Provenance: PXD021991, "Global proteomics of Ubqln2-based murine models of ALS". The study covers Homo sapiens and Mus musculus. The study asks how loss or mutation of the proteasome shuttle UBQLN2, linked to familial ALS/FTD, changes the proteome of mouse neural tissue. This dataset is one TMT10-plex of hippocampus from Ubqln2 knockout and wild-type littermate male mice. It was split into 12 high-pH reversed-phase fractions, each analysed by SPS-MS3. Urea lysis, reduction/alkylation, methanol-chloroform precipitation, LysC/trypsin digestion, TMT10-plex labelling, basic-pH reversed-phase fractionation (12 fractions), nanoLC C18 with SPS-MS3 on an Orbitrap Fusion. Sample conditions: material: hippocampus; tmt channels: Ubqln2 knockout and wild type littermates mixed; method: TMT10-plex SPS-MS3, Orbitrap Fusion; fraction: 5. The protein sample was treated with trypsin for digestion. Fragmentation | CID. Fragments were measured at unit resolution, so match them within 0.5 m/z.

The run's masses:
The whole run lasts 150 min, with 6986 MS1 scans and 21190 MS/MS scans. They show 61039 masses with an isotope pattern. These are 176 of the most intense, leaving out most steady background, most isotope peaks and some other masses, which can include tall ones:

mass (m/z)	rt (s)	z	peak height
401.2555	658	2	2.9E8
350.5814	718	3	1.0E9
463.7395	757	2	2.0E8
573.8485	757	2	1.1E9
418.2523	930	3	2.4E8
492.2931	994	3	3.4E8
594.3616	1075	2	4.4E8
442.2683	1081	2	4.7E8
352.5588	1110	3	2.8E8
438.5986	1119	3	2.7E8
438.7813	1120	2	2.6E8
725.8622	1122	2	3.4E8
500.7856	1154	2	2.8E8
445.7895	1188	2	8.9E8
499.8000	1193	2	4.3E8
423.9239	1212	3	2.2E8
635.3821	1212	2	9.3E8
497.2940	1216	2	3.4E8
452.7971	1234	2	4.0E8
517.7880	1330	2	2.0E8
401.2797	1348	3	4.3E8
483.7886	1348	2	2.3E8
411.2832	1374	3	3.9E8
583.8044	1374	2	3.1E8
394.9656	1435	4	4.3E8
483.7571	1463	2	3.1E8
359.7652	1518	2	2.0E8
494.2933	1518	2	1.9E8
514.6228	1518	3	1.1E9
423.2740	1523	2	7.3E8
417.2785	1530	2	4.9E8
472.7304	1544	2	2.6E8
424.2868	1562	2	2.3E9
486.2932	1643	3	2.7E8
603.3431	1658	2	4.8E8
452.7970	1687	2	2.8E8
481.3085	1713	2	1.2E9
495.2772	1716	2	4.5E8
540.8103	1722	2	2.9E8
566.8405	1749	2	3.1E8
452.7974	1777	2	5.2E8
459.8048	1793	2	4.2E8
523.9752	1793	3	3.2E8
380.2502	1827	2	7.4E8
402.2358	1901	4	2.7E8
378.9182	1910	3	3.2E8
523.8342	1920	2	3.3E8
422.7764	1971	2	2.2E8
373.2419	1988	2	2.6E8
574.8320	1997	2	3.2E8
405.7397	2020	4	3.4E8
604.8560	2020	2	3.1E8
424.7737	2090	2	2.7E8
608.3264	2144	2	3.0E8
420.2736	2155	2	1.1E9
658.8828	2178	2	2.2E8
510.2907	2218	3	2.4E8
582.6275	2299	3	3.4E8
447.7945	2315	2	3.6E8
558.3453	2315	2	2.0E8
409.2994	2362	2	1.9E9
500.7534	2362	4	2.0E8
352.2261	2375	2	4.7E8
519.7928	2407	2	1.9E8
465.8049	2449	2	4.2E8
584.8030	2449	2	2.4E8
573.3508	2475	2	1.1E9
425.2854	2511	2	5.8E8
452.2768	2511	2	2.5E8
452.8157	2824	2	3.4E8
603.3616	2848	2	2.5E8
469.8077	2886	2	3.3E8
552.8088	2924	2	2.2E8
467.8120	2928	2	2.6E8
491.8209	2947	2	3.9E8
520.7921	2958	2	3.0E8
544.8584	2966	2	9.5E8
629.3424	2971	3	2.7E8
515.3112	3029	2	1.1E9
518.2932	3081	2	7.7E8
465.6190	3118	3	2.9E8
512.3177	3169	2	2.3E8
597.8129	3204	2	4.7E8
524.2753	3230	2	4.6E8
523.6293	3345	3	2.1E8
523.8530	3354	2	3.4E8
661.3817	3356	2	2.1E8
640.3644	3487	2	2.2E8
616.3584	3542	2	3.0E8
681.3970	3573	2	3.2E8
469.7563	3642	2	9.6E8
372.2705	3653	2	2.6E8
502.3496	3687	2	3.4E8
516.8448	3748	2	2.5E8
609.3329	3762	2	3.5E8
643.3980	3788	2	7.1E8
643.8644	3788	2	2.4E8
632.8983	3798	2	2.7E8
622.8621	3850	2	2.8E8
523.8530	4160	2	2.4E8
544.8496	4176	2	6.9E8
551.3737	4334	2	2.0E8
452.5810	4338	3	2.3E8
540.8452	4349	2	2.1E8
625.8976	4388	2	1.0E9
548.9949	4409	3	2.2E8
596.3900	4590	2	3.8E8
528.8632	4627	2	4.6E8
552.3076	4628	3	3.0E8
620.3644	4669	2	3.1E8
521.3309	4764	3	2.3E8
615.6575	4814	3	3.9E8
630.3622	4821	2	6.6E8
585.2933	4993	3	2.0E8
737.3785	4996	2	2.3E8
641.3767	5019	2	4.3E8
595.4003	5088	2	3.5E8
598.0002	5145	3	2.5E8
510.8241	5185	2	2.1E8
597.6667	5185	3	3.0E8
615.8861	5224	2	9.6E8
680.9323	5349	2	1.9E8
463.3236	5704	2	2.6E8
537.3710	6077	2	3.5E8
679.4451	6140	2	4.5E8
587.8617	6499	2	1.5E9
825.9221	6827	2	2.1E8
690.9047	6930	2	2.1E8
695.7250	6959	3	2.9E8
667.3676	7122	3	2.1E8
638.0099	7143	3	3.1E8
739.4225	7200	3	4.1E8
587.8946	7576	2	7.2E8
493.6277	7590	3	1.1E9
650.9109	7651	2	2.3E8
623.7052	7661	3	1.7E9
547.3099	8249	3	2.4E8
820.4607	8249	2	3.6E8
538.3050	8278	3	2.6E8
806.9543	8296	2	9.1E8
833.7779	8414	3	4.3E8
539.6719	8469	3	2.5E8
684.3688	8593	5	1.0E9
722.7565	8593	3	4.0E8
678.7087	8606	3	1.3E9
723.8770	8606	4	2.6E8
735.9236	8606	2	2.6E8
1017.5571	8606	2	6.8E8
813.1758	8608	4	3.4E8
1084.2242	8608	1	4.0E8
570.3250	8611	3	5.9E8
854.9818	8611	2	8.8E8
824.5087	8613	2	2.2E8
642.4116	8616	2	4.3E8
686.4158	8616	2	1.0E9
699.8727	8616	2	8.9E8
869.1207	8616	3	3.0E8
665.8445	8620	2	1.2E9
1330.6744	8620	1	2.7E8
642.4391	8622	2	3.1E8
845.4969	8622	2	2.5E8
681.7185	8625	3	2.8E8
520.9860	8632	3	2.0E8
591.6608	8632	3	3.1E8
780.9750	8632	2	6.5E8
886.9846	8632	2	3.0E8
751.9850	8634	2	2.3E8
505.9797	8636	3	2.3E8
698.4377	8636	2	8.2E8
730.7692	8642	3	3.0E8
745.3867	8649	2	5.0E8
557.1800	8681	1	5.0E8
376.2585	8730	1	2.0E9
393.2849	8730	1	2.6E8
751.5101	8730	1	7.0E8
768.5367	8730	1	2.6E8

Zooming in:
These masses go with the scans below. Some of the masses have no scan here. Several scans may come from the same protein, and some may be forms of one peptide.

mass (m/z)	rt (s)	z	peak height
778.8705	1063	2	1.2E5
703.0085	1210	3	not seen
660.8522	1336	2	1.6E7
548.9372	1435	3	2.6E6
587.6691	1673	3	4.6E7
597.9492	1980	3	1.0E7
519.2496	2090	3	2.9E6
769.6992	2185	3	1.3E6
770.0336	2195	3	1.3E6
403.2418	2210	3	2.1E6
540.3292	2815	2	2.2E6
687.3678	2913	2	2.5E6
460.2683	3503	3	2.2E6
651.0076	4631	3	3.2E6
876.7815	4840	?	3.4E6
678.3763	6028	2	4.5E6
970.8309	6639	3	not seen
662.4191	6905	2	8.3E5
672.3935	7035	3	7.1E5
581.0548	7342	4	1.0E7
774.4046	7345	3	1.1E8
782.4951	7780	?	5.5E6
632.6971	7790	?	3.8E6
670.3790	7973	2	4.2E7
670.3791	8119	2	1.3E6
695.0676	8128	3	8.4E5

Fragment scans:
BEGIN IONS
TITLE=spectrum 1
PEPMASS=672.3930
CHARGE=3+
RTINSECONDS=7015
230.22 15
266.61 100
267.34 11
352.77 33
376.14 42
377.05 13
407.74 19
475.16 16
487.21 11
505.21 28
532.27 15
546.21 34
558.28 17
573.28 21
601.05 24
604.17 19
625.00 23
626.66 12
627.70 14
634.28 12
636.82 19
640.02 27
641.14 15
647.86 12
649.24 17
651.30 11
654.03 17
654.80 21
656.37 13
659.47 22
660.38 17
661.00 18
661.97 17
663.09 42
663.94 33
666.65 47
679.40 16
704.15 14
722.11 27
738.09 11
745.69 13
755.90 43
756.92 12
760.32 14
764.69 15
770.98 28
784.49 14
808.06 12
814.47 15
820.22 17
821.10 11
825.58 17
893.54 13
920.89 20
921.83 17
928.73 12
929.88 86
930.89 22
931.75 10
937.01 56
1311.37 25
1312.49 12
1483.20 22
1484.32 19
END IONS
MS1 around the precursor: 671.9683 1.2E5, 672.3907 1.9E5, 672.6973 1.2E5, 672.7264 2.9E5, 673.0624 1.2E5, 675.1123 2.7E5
Putative peptide: [TMT6plex]-GISALLLNQGDGDRK[TMT6plex]
Confidence in the match: confident
Fragment matches:
| m/z | ion |
|---|---|
| 266.61 | y2++ |
| 352.77 | y4++ |
| 376.14 | y1 |
| 377.05 | y1 13C |
| 487.21 | b3 |
| 532.27 | y2 |
| 558.28 | b4 |
| 656.37 | b11++ |
| 666.65 | p-H2O+++ |
| 755.90 | y12-H2O++ |
| 784.49 | b6 |

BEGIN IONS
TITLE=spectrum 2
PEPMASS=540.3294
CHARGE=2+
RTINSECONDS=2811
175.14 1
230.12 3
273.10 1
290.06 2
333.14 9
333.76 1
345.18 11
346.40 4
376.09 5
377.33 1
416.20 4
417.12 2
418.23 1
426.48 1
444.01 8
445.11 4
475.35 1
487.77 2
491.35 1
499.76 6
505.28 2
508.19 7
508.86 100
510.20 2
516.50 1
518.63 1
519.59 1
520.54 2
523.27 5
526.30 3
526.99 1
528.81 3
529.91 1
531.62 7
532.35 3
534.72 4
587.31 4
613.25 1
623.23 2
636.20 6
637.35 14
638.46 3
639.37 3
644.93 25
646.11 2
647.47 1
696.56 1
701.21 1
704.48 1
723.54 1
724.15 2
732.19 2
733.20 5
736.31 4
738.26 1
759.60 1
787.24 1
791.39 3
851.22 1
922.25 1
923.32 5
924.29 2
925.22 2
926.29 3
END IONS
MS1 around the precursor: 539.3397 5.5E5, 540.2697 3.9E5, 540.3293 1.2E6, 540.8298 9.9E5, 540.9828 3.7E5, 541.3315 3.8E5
Putative peptide: no confident match

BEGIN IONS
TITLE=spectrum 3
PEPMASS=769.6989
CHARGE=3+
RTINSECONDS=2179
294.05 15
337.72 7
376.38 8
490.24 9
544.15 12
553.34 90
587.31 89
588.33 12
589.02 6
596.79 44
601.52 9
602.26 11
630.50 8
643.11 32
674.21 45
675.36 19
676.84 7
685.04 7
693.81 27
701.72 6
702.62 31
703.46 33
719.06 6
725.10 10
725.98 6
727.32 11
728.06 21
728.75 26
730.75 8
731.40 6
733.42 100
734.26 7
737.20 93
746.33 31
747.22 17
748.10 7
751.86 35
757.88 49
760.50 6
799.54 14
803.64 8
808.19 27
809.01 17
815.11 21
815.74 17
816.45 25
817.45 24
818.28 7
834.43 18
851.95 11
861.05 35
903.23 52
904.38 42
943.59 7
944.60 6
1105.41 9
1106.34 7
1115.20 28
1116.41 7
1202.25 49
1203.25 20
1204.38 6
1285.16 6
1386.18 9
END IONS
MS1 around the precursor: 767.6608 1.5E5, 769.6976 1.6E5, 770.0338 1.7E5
Putative peptide: [TMT6plex]-SEPSADSPDSPSSC[Carbamidomethyl]SPNK[TMT6plex]
Confidence in the match: confident
Fragment matches:
| m/z | ion |
|---|---|
| 294.05 | y3++ |
| 337.72 | y4++ |
| 490.24 | y2 |
| 553.34 | y8++ |
| 587.31 | y3 |
| 588.33 | y3 13C |
| 596.79 | y9++ |
| 601.52 | b10++ |
| 674.21 | y4 |
| 675.36 | y4 13C |
| 693.81 | b12++ or y11-H2O++ |
| 702.62 | y11++ |
| 737.20 | b13++ |
| 746.33 | y12++ |
| 803.64 | y13++ |
| 808.19 | b14-H2O++ |
| 834.43 | y5 |
| 851.95 | b15-H2O++ |
| 861.05 | b15++ |
| 903.23 | b7 |
| 1105.41 | y8 |
| 1106.34 | y8 13C |
| 1115.20 | b9 |
| 1202.25 | b10 |
| 1203.25 | b10 13C |

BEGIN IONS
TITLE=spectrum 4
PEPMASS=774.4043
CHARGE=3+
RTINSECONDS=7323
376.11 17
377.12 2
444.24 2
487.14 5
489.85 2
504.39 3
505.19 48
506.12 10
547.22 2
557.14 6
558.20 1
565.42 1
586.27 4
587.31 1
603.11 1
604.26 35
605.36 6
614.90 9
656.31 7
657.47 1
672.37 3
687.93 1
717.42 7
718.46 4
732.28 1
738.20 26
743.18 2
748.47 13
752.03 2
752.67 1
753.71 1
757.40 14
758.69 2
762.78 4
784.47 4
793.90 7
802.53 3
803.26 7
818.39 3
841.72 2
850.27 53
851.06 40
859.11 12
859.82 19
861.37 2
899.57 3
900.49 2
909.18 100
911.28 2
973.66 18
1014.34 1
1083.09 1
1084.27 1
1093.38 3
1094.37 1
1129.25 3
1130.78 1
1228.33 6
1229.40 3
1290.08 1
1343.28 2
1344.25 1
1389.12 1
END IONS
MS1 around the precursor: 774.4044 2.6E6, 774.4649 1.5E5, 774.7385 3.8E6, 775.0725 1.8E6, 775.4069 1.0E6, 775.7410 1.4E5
Putative peptide: [TMT6plex]-DVIVQDDDVDC[Carbamidomethyl]TLVEK[TMT6plex]
Confidence in the match: confident
Fragment matches:
| m/z | ion |
|---|---|
| 376.11 | y1 |
| 377.12 | y1 13C |
| 487.14 | y2-H2O |
| 505.19 | y2 |
| 506.12 | y2 13C |
| 557.14 | b3 |
| 558.20 | b3 13C |
| 586.27 | y3-H2O |
| 587.31 | y3-H2O 13C |
| 604.26 | y3 |
| 605.36 | y3 13C |
| 614.90 | b9++ |
| 656.31 | b4 |
| 657.47 | b4 13C |
| 672.37 | b10++ |
| 717.42 | y4 |
| 718.46 | y4 13C |
| 784.47 | b5 |
| 793.90 | b12-H2O++ |
| 818.39 | y5 |
| 850.27 | b13-H2O++ |
| 859.82 | b13++ |
| 899.57 | b6 |
| 900.49 | b6 13C |
| 909.18 | b14++ |
| 973.66 | b15++ |
| 1093.38 | y7 |
| 1094.37 | y7 13C |
| 1129.25 | b8 |
| 1228.33 | b9 |
| 1229.40 | b9 13C |

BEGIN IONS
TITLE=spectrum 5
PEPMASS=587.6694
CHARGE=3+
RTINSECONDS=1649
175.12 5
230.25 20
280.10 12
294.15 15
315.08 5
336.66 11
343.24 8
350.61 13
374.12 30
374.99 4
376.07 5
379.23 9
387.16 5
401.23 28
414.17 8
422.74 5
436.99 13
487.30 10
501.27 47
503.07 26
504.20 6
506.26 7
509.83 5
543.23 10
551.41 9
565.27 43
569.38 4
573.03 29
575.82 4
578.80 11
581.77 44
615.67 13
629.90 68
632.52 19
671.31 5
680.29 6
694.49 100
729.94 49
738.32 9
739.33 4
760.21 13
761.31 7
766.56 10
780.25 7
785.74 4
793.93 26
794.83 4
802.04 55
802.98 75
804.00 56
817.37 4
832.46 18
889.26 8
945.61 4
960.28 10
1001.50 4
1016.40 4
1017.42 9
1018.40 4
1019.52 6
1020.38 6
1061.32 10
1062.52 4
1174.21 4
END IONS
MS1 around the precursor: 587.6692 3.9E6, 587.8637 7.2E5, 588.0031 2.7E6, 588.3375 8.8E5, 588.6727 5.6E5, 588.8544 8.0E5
Putative peptide: [TMT6plex]-K[TMT6plex]ITAEQEEAQR
Confidence in the match: confident
Fragment matches:
| m/z | ion |
|---|---|
| 175.12 | y1 |
| 294.15 | b1++ |
| 350.61 | b2++ |
| 374.12 | y3 |
| 374.99 | y3 13C |
| 401.23 | b3++ |
| 436.99 | b4++ |
| 501.27 | b5++ |
| 503.07 | y4 |
| 504.20 | y4 13C |
| 565.27 | b6++ |
| 578.80 | y10-H2O++ |
| 581.77 | p-H2O+++ |
| 629.90 | b7++ |
| 694.49 | b8++ |
| 729.94 | b9++ |
| 760.21 | y6 |
| 761.31 | y6 13C |
| 793.93 | b10++ |
| 889.26 | y7 |
| 960.28 | y8 |
| 1001.50 | b5 |
| 1061.32 | y9 |

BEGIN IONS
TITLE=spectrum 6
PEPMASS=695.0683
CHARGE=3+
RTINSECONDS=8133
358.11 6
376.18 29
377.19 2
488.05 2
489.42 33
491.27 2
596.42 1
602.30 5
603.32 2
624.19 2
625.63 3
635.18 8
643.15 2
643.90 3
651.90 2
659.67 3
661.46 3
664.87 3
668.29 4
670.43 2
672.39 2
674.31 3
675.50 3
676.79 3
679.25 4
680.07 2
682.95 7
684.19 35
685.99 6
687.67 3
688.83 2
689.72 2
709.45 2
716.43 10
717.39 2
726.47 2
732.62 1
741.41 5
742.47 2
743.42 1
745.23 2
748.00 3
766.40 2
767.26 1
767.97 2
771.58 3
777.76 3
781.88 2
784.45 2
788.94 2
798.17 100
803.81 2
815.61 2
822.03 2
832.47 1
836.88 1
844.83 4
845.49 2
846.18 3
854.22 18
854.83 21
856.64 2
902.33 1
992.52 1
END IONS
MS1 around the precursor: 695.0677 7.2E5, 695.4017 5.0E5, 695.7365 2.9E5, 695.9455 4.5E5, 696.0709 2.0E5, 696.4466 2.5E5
Putative peptide: [TMT6plex]-QPPPETIM[Oxidation]EVNLLK[TMT6plex]
Confidence in the match: confident
Fragment matches:
| m/z | ion |
|---|---|
| 358.11 | b1 |
| 376.18 | y1 |
| 377.19 | y1 13C |
| 489.42 | y2 |
| 602.30 | y3 |
| 603.32 | y3 13C |
| 635.18 | b9++ |
| 684.19 | b10++ |
| 716.43 | y4 |
| 717.39 | y4 13C |
| 741.41 | b11++ |
| 798.17 | b12++ |
| 815.61 | y5 |
| 854.22 | b13++ or y13-H2O++ |

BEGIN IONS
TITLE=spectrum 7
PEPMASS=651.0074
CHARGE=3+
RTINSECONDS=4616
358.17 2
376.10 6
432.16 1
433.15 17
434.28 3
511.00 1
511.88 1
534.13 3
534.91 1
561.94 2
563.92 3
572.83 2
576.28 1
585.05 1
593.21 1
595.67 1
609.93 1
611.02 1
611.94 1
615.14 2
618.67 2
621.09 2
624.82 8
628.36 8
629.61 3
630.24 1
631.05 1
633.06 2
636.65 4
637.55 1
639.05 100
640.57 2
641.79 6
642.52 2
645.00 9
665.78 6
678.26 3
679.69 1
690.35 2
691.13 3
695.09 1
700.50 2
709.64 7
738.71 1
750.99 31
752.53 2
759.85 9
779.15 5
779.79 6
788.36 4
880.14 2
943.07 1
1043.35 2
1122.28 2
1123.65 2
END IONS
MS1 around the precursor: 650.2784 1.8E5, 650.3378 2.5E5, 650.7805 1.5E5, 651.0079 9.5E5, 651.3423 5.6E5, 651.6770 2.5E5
Putative peptide: [TMT6plex]-YLTDSAYTEGSTGK[TMT6plex]
Confidence in the match: fairly confident
Fragment matches:
| m/z | ion |
|---|---|
| 376.10 | y1 |
| 433.15 | y2 |
| 434.28 | y2 13C |
| 534.13 | y3 |
| 572.83 | b8++ |
| 615.14 | y10++ |
| 628.36 | b9-H2O++ |
| 645.00 | p-H2O+++ |
| 665.78 | b10++ |
| 678.26 | y5 |
| 750.99 | b12-H2O++ |
| 759.85 | b12++ |
| 788.36 | b13++ |
| 1043.35 | b7 |

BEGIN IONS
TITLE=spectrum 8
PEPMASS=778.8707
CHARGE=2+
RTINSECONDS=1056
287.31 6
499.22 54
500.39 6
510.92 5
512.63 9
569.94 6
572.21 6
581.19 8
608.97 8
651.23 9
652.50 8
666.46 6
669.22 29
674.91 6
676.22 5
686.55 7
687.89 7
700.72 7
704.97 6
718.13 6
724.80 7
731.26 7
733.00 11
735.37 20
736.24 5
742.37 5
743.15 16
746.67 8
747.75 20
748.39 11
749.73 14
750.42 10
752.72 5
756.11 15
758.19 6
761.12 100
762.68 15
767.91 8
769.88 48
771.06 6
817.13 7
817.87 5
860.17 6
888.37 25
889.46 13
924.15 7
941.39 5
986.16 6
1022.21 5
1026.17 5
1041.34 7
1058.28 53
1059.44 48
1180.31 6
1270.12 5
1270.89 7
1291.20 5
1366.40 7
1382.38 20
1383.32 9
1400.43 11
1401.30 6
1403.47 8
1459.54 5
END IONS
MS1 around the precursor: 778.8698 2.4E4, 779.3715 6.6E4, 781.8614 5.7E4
Putative peptide: [TMT6plex]-GPDAC[Carbamidomethyl]SAPPGGADR
Confidence in the match: confident
Fragment matches:
| m/z | ion |
|---|---|
| 499.22 | b3 |
| 500.39 | b3 13C |
| 572.21 | y6 |
| 651.23 | y7-H2O |
| 669.22 | y7 |
| 769.88 | p-H2O++ |
| 817.13 | b6 |
| 888.37 | b7 |
| 889.46 | b7 13C |
| 1041.34 | y11-NH3 |
| 1058.28 | y11 |
| 1382.38 | b13 |
| 1383.32 | b13 13C |

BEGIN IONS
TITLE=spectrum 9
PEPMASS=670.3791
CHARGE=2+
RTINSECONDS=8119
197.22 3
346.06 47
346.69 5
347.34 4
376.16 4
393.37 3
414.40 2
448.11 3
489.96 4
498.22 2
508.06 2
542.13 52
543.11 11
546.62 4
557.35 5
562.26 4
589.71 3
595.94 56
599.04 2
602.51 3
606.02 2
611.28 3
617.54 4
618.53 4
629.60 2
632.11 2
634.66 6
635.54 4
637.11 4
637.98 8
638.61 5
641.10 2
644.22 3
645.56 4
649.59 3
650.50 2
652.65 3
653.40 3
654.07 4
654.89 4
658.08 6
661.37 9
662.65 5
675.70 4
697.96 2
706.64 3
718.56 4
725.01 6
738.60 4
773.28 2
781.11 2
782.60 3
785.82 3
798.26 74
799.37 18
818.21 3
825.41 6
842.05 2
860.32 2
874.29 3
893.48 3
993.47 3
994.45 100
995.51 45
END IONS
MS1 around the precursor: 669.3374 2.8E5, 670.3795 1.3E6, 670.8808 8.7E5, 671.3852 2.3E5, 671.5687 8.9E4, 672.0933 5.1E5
Putative peptide: [TMT6plex]-SPTSPVPVPVM
Confidence in the match: fairly confident
Fragment matches:
| m/z | ion |
|---|---|
| 346.06 | y3 |
| 542.13 | y5 |
| 543.11 | y5 13C |
| 661.37 | p-H2O++ |
| 798.26 | b6 |
| 799.37 | b6 13C |
| 825.41 | y8 |
| 994.45 | b8 |
| 995.51 | b8 13C |

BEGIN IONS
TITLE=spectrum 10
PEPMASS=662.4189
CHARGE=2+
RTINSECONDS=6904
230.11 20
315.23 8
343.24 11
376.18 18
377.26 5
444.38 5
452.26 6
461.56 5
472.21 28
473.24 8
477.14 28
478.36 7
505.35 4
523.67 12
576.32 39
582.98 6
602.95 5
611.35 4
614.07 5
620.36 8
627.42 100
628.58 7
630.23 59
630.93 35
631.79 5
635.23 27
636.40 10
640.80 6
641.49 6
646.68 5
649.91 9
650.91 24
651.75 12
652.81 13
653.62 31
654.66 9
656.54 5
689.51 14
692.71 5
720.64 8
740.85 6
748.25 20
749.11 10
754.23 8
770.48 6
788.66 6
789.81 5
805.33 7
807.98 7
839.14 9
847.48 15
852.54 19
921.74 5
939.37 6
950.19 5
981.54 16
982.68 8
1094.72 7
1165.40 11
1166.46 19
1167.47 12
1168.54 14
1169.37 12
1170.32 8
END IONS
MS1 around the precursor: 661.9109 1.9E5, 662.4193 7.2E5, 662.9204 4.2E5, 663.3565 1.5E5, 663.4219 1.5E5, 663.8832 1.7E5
Putative peptide: [TMT6plex]-LEYIVTK[TMT6plex]
Confidence in the match: confident
Fragment matches:
| m/z | ion |
|---|---|
| 315.23 | a1 |
| 343.24 | b1 |
| 376.18 | y1 |
| 377.26 | y1 13C |
| 444.38 | a2 |
| 472.21 | b2 |
| 473.24 | b2 13C |
| 477.14 | y2 |
| 576.32 | y3 |
| 635.23 | b3 |
| 636.40 | b3 13C |
| 653.62 | p-H2O++ |
| 689.51 | y4 |
| 748.25 | b4 |
| 749.11 | b4 13C |
| 847.48 | b5 |
| 852.54 | y5 |
| 981.54 | y6 |
| 982.68 | y6 13C |

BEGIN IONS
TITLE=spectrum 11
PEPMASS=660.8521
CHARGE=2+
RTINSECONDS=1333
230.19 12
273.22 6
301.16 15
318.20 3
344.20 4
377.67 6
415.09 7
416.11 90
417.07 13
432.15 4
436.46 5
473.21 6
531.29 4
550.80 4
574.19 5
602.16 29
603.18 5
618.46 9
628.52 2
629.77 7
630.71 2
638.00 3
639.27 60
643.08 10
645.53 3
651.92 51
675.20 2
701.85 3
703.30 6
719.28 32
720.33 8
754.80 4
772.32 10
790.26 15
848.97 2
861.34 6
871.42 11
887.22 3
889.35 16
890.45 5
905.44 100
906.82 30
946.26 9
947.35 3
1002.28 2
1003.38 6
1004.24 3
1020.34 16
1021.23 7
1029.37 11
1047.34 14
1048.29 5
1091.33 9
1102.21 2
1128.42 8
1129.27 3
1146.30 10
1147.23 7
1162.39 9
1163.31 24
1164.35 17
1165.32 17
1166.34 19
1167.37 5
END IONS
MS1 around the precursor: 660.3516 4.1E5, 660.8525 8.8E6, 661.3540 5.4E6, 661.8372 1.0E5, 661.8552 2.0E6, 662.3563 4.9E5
Putative peptide: [TMT6plex]-AN[Deamidated]GETSVGTVR
Confidence in the match: confident
Fragment matches:
| m/z | ion |
|---|---|
| 273.22 | a1 |
| 301.16 | b1 |
| 415.09 | y4-NH3 |
| 416.11 | b2 |
| 417.07 | b2 13C |
| 432.15 | y4 |
| 473.21 | b3 |
| 531.29 | y5 |
| 574.19 | a4 |
| 602.16 | b4 |
| 603.18 | b4 13C |
| 651.92 | p-H2O++ |
| 675.20 | a5 |
| 703.30 | b5 |
| 719.28 | y7 |
| 720.33 | y7 13C |
| 772.32 | b6-H2O |
| 790.26 | b6 |
| 861.34 | a7 |
| 871.42 | b7-H2O |
| 889.35 | b7 |
| 890.45 | b7 13C |
| 905.44 | y9 |
| 946.26 | b8 |
| 947.35 | b8 13C |
| 1002.28 | y10-H2O |
| 1003.38 | y10-NH3 |
| 1004.24 | y10-NH3 13C |
| 1020.34 | y10 |
| 1021.23 | y10 13C |
| 1029.37 | b9-H2O |
| 1047.34 | b9 |
| 1048.29 | b9 13C |
| 1128.42 | b10-H2O |
| 1129.27 | b10-H2O 13C |

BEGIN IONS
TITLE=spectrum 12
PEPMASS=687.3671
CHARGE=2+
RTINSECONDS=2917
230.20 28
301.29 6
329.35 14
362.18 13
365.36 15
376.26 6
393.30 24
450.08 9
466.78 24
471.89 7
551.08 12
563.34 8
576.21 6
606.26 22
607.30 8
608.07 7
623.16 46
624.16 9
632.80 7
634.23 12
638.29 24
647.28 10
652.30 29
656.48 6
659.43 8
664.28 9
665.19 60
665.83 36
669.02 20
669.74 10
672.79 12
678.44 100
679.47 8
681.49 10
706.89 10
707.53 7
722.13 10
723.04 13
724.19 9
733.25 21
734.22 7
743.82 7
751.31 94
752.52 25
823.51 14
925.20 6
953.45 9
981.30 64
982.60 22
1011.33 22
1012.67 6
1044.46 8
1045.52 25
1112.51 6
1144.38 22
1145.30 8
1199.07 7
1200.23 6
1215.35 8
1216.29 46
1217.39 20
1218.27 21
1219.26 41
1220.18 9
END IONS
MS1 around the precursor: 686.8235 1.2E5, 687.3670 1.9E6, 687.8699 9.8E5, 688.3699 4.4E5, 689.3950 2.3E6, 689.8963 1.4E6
Putative peptide: [TMT6plex]-YGTTVPYTSR
Confidence in the match: confident
Fragment matches:
| m/z | ion |
|---|---|
| 393.30 | b1 |
| 450.08 | b2 |
| 551.08 | b3 |
| 606.26 | y5-NH3 |
| 607.30 | y5-NH3 13C |
| 623.16 | y5 |
| 634.23 | b4-H2O |
| 652.30 | b4 |
| 678.44 | p-H2O++ |
| 722.13 | y6 |
| 733.25 | b5-H2O |
| 734.22 | b5-H2O 13C |
| 751.31 | b5 |
| 823.51 | y7 |
| 981.30 | y9 |
| 1011.33 | b7 |
| 1112.51 | b8 |

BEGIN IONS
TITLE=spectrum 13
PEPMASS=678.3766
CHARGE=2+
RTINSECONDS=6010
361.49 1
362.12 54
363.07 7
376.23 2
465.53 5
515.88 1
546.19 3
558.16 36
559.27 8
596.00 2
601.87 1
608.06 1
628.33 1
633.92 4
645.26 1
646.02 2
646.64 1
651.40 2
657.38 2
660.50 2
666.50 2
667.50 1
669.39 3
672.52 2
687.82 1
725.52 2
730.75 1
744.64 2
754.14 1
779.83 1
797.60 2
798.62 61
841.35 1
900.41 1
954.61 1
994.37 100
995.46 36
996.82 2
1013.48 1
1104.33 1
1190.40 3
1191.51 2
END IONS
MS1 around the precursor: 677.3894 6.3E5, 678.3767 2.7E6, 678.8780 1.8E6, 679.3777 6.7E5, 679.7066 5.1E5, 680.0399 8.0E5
Compared with scan 9, the neutral mass is about 16.00 Da heavier. Recurring here: that scan's b6 and b8. Shifted by that mass: scan 9's y3 to 362.12, y5 to 558.16.
Putative peptide: [TMT6plex]-SPTSPVPVPVM[Oxidation]
Confidence in the match: confident
Fragment matches:
| m/z | ion |
|---|---|
| 362.12 | y3 |
| 363.07 | y3 13C |
| 558.16 | y5 |
| 559.27 | y5 13C |
| 669.39 | p-H2O++ |
| 798.62 | b6 |
| 994.37 | b8 |
| 995.46 | b8 13C |
| 1190.40 | b10 |
| 1191.51 | b10 13C |

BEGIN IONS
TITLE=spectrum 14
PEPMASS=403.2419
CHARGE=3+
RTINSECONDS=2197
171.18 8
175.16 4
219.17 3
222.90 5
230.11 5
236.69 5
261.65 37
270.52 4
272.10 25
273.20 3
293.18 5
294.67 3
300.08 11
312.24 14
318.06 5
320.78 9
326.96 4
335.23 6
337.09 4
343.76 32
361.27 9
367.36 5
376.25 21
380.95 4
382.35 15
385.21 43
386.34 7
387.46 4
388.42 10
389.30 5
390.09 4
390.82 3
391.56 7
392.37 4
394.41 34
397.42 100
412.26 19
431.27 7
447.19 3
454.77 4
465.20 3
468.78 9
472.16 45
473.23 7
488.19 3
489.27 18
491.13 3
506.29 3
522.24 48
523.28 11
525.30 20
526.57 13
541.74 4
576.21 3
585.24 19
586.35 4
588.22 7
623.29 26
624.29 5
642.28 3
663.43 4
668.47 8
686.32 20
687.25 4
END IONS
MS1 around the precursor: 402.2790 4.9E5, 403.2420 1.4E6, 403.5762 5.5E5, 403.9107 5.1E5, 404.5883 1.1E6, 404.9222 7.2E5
Putative peptide: [TMT6plex]-NQLTHLPR
Confidence in the match: confident
Fragment matches:
| m/z | ion |
|---|---|
| 261.65 | y4++ |
| 272.10 | y2 |
| 312.24 | y5++ |
| 343.76 | b4++ |
| 385.21 | y3 |
| 386.34 | y3 13C |
| 397.42 | p-H2O+++ |
| 412.26 | b5++ |
| 468.78 | b6++ |
| 472.16 | b2 |
| 473.23 | b2 13C |
| 522.24 | y4 |
| 523.28 | y4 13C |
| 585.24 | b3 |
| 586.35 | b3 13C |
| 623.29 | y5 |
| 624.29 | y5 13C |
| 686.32 | b4 |
| 687.25 | b4 13C |

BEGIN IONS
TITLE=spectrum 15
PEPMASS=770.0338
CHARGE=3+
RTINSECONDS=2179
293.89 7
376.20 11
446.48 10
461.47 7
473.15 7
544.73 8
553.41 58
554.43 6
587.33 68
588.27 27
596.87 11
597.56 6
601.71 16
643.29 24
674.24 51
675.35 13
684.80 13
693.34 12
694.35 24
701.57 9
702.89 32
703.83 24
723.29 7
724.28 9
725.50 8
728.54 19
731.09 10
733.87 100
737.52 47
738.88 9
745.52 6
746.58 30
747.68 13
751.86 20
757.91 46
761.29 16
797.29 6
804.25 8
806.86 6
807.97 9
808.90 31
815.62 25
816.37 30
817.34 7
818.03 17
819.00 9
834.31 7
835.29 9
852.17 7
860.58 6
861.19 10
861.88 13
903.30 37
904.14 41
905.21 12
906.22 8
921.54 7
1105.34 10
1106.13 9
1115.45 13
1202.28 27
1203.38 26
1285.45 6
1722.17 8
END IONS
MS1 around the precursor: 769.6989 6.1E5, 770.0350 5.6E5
Putative peptide: [TMT6plex]-SEPSADSPDSPSSC[Carbamidomethyl]SPNK[TMT6plex] at M+1
Confidence in the match: confident
Fragment matches:
| m/z | ion |
|---|---|
| 376.20 | y1 |
| 461.47 | y6++ |
| 473.15 | y2-NH3 |
| 553.41 | y8++ |
| 587.33 | y3 |
| 588.27 | y3 13C |
| 596.87 | y9++ |
| 601.71 | b10++ |
| 674.24 | y4 |
| 675.35 | y4 13C |
| 684.80 | b12-H2O++ |
| 702.89 | y11++ |
| 728.54 | b13-H2O++ |
| 737.52 | b13++ |
| 746.58 | y12++ |
| 804.25 | y13++ |
| 816.37 | b6 |
| 834.31 | y5 |
| 861.19 | b15++ |
| 903.30 | b7 |
| 921.54 | y6 |
| 1105.34 | y8 |
| 1115.45 | b9 |
| 1202.28 | b10 |
| 1203.38 | b10 13C |

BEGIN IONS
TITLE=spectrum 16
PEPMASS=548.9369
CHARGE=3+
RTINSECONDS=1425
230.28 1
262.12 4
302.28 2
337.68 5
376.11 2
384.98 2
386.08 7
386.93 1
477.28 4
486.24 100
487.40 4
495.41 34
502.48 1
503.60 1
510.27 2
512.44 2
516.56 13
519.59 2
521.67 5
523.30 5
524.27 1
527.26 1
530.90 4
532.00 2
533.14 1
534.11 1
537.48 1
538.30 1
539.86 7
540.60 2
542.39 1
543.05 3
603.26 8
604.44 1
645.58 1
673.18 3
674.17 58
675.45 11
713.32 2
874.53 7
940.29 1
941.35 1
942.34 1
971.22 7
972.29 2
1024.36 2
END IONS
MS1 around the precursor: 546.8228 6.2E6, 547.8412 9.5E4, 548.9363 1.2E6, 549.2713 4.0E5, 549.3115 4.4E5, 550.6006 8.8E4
Putative peptide: [TMT6plex]-GSSAAAPPSS[Phospho]PPPGR
Confidence in the match: leaning
Alternative assignments: [TMT6plex]-GSSAAAPPS[Phospho]SPPPGR, doubtful
Localization is not certain.
Fragment matches for the first candidate:
| m/z | ion |
|---|---|
| 262.12 | y5++ |
| 386.08 | b7++ |
| 477.28 | y9-H2O++ |
| 486.24 | y9++ |
| 516.56 | p-H3PO4+++ |
| 521.67 | y10++ |
| 523.30 | y5 |
| 524.27 | y5 13C |
| 543.05 | p-H2O+++ |
| 603.26 | b5 |
| 604.44 | b5 13C |
| 673.18 | y6-NH3 |
| 674.17 | b6 |
| 874.53 | y8 |
| 971.22 | y9 |
| 972.29 | y9 13C |

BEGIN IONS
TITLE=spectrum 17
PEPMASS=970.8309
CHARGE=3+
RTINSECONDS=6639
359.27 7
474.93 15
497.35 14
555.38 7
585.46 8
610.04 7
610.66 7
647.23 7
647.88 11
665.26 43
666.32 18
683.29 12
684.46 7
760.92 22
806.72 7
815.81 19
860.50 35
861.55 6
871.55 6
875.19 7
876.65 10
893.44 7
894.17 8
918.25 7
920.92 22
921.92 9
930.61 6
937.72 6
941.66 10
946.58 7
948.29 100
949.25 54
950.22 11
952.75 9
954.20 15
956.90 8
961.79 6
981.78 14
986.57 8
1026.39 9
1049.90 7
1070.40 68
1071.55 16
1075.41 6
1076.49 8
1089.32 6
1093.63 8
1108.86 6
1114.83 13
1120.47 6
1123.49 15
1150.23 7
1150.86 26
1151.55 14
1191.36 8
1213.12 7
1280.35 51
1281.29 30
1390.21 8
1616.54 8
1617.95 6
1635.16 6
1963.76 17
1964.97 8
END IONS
Putative peptide: [TMT6plex]-GAGPTGAEAEPLPTQLN[Deamidated]GAPGEPAPAGPR
Confidence in the match: fairly confident
Fragment matches:
| m/z | ion |
|---|---|
| 474.93 | y10++ |
| 497.35 | y5 |
| 647.23 | y7-H2O |
| 665.26 | y7 |
| 666.32 | y7 13C |
| 806.72 | y17-H2O++ |
| 815.81 | y17++ |
| 860.50 | b16++ |
| 918.25 | b17++ |
| 920.92 | y19++ |
| 946.58 | b18++ |
| 948.29 | y10 |
| 949.25 | y10 13C |
| 981.78 | b19++ |
| 1049.90 | b21-H2O++ |
| 1070.40 | b10 |
| 1071.55 | b10 13C |
| 1076.49 | y12 |
| 1123.49 | b22++ |
| 1191.36 | y13 |
| 1280.35 | b12 |
| 1281.29 | b12 13C |

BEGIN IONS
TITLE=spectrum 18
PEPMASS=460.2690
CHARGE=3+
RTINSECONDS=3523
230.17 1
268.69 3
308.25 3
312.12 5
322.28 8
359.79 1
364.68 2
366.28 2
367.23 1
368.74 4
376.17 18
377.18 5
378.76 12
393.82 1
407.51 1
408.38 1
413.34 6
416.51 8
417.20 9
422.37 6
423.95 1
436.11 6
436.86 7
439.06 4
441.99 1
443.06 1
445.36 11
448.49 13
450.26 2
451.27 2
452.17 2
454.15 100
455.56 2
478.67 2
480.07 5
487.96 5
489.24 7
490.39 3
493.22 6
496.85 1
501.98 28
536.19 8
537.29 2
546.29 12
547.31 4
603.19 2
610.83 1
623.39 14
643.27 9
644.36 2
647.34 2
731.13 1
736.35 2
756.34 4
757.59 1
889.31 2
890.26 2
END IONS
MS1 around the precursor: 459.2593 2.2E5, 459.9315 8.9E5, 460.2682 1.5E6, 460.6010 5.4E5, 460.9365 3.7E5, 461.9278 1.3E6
Putative peptide: [TMT6plex]-HIYLSC[Carbamidomethyl]K[TMT6plex]
Confidence in the match: confident
Fragment matches:
| m/z | ion |
|---|---|
| 268.69 | y2++ |
| 312.12 | y3++ |
| 322.28 | b3++ |
| 368.74 | y4++ |
| 376.17 | y1 |
| 377.18 | y1 13C |
| 378.76 | b4++ |
| 422.37 | b5++ |
| 452.17 | a2 |
| 454.15 | p-H2O+++ |
| 493.22 | b6-H2O++ |
| 501.98 | b6++ |
| 536.19 | y2 |
| 537.29 | y2 13C |
| 623.39 | y3 |
| 643.27 | b3 |
| 644.36 | b3 13C |
| 736.35 | y4 |
| 756.34 | b4 |

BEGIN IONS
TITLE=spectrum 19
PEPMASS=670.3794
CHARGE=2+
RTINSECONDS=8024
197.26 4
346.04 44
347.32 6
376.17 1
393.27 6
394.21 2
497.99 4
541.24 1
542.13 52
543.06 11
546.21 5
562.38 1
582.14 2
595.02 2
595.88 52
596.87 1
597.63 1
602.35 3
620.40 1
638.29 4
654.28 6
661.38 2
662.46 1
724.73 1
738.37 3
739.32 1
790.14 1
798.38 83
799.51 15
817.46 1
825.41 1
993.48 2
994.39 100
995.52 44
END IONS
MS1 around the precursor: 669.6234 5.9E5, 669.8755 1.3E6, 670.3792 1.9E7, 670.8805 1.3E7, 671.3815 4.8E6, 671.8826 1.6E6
Same precursor as scan 9, but 2 min earlier. Shared peaks include scan 9's b6, b8, y3 and y5.
Putative peptide: [TMT6plex]-SPTSPVPVPVM
Confidence in the match: fairly confident
Fragment matches:
| m/z | ion |
|---|---|
| 346.04 | y3 |
| 542.13 | y5 |
| 543.06 | y5 13C |
| 602.35 | b4 |
| 738.37 | y7 |
| 739.32 | y7 13C |
| 798.38 | b6 |
| 799.51 | b6 13C |
| 994.39 | b8 |
| 995.52 | b8 13C |

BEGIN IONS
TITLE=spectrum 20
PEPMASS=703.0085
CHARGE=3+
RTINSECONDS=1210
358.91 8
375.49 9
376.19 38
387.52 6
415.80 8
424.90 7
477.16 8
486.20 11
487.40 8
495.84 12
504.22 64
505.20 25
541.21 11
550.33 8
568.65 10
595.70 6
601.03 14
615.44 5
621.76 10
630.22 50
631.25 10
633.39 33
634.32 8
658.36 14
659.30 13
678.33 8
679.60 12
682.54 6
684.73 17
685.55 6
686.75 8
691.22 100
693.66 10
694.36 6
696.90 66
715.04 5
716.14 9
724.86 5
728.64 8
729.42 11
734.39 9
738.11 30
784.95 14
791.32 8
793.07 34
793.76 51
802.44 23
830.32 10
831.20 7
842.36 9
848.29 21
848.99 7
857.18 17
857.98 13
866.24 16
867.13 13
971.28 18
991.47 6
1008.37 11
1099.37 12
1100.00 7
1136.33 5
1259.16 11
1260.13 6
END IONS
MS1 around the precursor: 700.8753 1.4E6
Putative peptide: [TMT6plex]-AEGNGPSEQC[Carbamidomethyl]GGTEQK[TMT6plex]
Confidence in the match: confident
Fragment matches:
| m/z | ion |
|---|---|
| 376.19 | y1 |
| 424.90 | y6++ |
| 477.16 | b8-H2O++ |
| 486.20 | b8++ or y2-H2O |
| 504.22 | y2 |
| 505.20 | y2 13C |
| 541.21 | b9-H2O++ |
| 550.33 | b9++ |
| 568.65 | y8++ |
| 601.03 | b4 |
| 630.22 | b10++ |
| 633.39 | y3 or y9++ |
| 658.36 | b5 |
| 678.33 | b12-H2O++ |
| 696.90 | p-H2O+++ |
| 734.39 | y4 |
| 738.11 | b13++ |
| 791.32 | y5 |
| 830.32 | y6-H2O or y14-H2O++ |
| 842.36 | b7 |
| 848.29 | y6 |
| 866.24 | b15++ |
| 971.28 | b8 |
| 991.47 | y7-NH3 |
| 1008.37 | y7 |
| 1099.37 | b9 |
| 1136.33 | y8 |

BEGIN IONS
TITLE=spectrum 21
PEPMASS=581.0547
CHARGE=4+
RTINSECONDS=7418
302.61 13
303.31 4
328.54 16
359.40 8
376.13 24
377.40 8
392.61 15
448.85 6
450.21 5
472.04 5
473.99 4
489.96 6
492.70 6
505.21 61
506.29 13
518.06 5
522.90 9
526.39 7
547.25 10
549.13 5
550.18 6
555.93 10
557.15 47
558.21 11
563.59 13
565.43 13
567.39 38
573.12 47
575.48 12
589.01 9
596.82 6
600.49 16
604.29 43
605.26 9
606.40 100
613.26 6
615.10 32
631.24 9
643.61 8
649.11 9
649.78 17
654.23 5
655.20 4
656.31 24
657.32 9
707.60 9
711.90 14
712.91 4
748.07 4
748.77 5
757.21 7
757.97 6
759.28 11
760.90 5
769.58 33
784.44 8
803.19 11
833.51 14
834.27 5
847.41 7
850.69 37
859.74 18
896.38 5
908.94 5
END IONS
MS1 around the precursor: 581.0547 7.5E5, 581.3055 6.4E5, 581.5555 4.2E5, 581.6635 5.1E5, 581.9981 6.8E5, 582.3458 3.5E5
The same neutral mass as scan 4, at another charge, but 2 min later. The peaks in common include scan 4's b3, b4, b5, b9++, b14++, y1, y2 and y3.
Putative peptide: [TMT6plex]-DVIVQDDDVDC[Carbamidomethyl]TLVEK[TMT6plex]
Confidence in the match: confident
Fragment matches:
| m/z | ion |
|---|---|
| 302.61 | y3++ |
| 376.13 | y1 |
| 505.21 | y2 |
| 506.29 | y2 13C |
| 547.25 | y7++ |
| 557.15 | b3 |
| 558.21 | b3 13C |
| 565.43 | b8++ |
| 596.82 | y8++ |
| 604.29 | y3 |
| 605.26 | y3 13C |
| 615.10 | b9++ |
| 654.23 | y9++ |
| 656.31 | b4 |
| 657.32 | b4 13C |
| 711.90 | y10++ |
| 769.58 | y11++ |
| 784.44 | b5 |
| 833.51 | y12++ |
| 908.94 | b14++ |

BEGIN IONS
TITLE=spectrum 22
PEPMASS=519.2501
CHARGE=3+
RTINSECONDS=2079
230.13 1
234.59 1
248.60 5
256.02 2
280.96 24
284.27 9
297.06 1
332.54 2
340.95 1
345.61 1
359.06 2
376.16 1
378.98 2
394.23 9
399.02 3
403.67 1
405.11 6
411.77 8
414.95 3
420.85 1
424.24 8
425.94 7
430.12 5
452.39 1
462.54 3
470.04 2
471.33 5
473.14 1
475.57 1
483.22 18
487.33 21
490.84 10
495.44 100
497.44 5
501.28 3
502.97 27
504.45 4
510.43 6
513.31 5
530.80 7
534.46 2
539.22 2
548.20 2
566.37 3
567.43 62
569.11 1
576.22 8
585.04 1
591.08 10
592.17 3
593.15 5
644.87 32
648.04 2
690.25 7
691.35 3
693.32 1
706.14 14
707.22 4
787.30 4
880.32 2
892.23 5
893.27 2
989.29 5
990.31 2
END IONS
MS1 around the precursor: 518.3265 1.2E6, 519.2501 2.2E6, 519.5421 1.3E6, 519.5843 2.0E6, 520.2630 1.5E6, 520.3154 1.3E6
Putative peptide: [TMT6plex]-EHAPWDADTER
Confidence in the match: confident
Fragment matches:
| m/z | ion |
|---|---|
| 248.60 | b2++ |
| 284.27 | b3++ |
| 332.54 | b4++ |
| 359.06 | b1 |
| 405.11 | y3 |
| 483.22 | b6++ |
| 495.44 | y8++ |
| 530.80 | y9++ |
| 539.22 | a3 |
| 576.22 | b8++ |
| 591.08 | y5 |
| 592.17 | y5 13C |
| 706.14 | y6 |
| 707.22 | y6 13C |
| 892.23 | y7 |
| 893.27 | y7 13C |
| 989.29 | y8 |
| 990.31 | y8 13C |

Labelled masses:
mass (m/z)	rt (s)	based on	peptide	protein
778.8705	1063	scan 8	[TMT6plex]-GPDAC[Carbamidomethyl]SAPPGGADR	Adra2a
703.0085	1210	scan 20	[TMT6plex]-AEGNGPSEQC[Carbamidomethyl]GGTEQK[TMT6plex]	Nhsl1
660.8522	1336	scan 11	[TMT6plex]-AN[Deamidated]GETSVGTVR	Slc8a2
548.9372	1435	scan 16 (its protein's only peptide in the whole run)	[TMT6plex]-GSSAAAPPSS[Phospho]PPPGR (site uncertain)	Stk32c (rests on one peptide)
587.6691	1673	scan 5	[TMT6plex]-K[TMT6plex]ITAEQEEAQR	Slc8a2
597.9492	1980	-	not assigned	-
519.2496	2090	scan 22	[TMT6plex]-EHAPWDADTER	Cacna1a
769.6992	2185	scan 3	[TMT6plex]-SEPSADSPDSPSSC[Carbamidomethyl]SPNK[TMT6plex]	Nhsl1
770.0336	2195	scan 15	[TMT6plex]-SEPSADSPDSPSSC[Carbamidomethyl]SPNK[TMT6plex] at M+1	Nhsl1
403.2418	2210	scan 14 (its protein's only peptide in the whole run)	[TMT6plex]-NQLTHLPR	Lrsam1 (or a close relative) (rests on one peptide)
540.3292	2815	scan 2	not assigned	-
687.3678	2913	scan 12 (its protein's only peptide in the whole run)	[TMT6plex]-YGTTVPYTSR	Mpp2 (rests on one peptide)
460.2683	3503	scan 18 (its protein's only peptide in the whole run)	[TMT6plex]-HIYLSC[Carbamidomethyl]K[TMT6plex]	Efr3b (rests on one peptide)
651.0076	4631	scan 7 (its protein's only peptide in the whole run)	[TMT6plex]-YLTDSAYTEGSTGK[TMT6plex]	Trpv2 (rests on one peptide)
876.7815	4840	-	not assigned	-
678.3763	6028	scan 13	[TMT6plex]-SPTSPVPVPVM[Oxidation]	Prkcg
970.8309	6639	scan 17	[TMT6plex]-GAGPTGAEAEPLPTQLN[Deamidated]GAPGEPAPAGPR	Adra2a
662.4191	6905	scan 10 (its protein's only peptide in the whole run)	[TMT6plex]-LEYIVTK[TMT6plex]	Ryr3 (rests on one peptide)
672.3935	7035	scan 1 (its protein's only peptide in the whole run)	[TMT6plex]-GISALLLNQGDGDRK[TMT6plex]	SLC8A2 (rests on one peptide)
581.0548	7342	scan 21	[TMT6plex]-DVIVQDDDVDC[Carbamidomethyl]TLVEK[TMT6plex]	Prkcg
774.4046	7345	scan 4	[TMT6plex]-DVIVQDDDVDC[Carbamidomethyl]TLVEK[TMT6plex]	Prkcg
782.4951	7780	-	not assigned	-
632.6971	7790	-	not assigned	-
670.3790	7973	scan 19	[TMT6plex]-SPTSPVPVPVM	Prkcg
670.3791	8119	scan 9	[TMT6plex]-SPTSPVPVPVM	Prkcg
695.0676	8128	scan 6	[TMT6plex]-QPPPETIM[Oxidation]EVNLLK[TMT6plex]	Dlg3

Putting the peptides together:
- Scans 3, 15 and 20: 2 peptides of NHS-like protein 1 (Nhsl1, Q8CAF4). These scans cover residues 1445-1462 and 1571-1586 of its 1587 residues.
- Scans 4, 9, 13, 19 and 21: 2 peptides of Protein kinase C gamma type (Prkcg, P63318). These scans cover residues 385-400 and 687-697 of its 697 residues.
- Scans 5 and 11: 2 peptides of Sodium/calcium exchanger 2 (Slc8a2, Q8K596). These scans cover residues 112-122 and 634-644 of its 921 residues.
- Scans 8 and 17: 2 peptides of Alpha-2A adrenergic receptor (Adra2a, Q01338). These scans cover residues 250-263 and 273-301 of its 465 residues.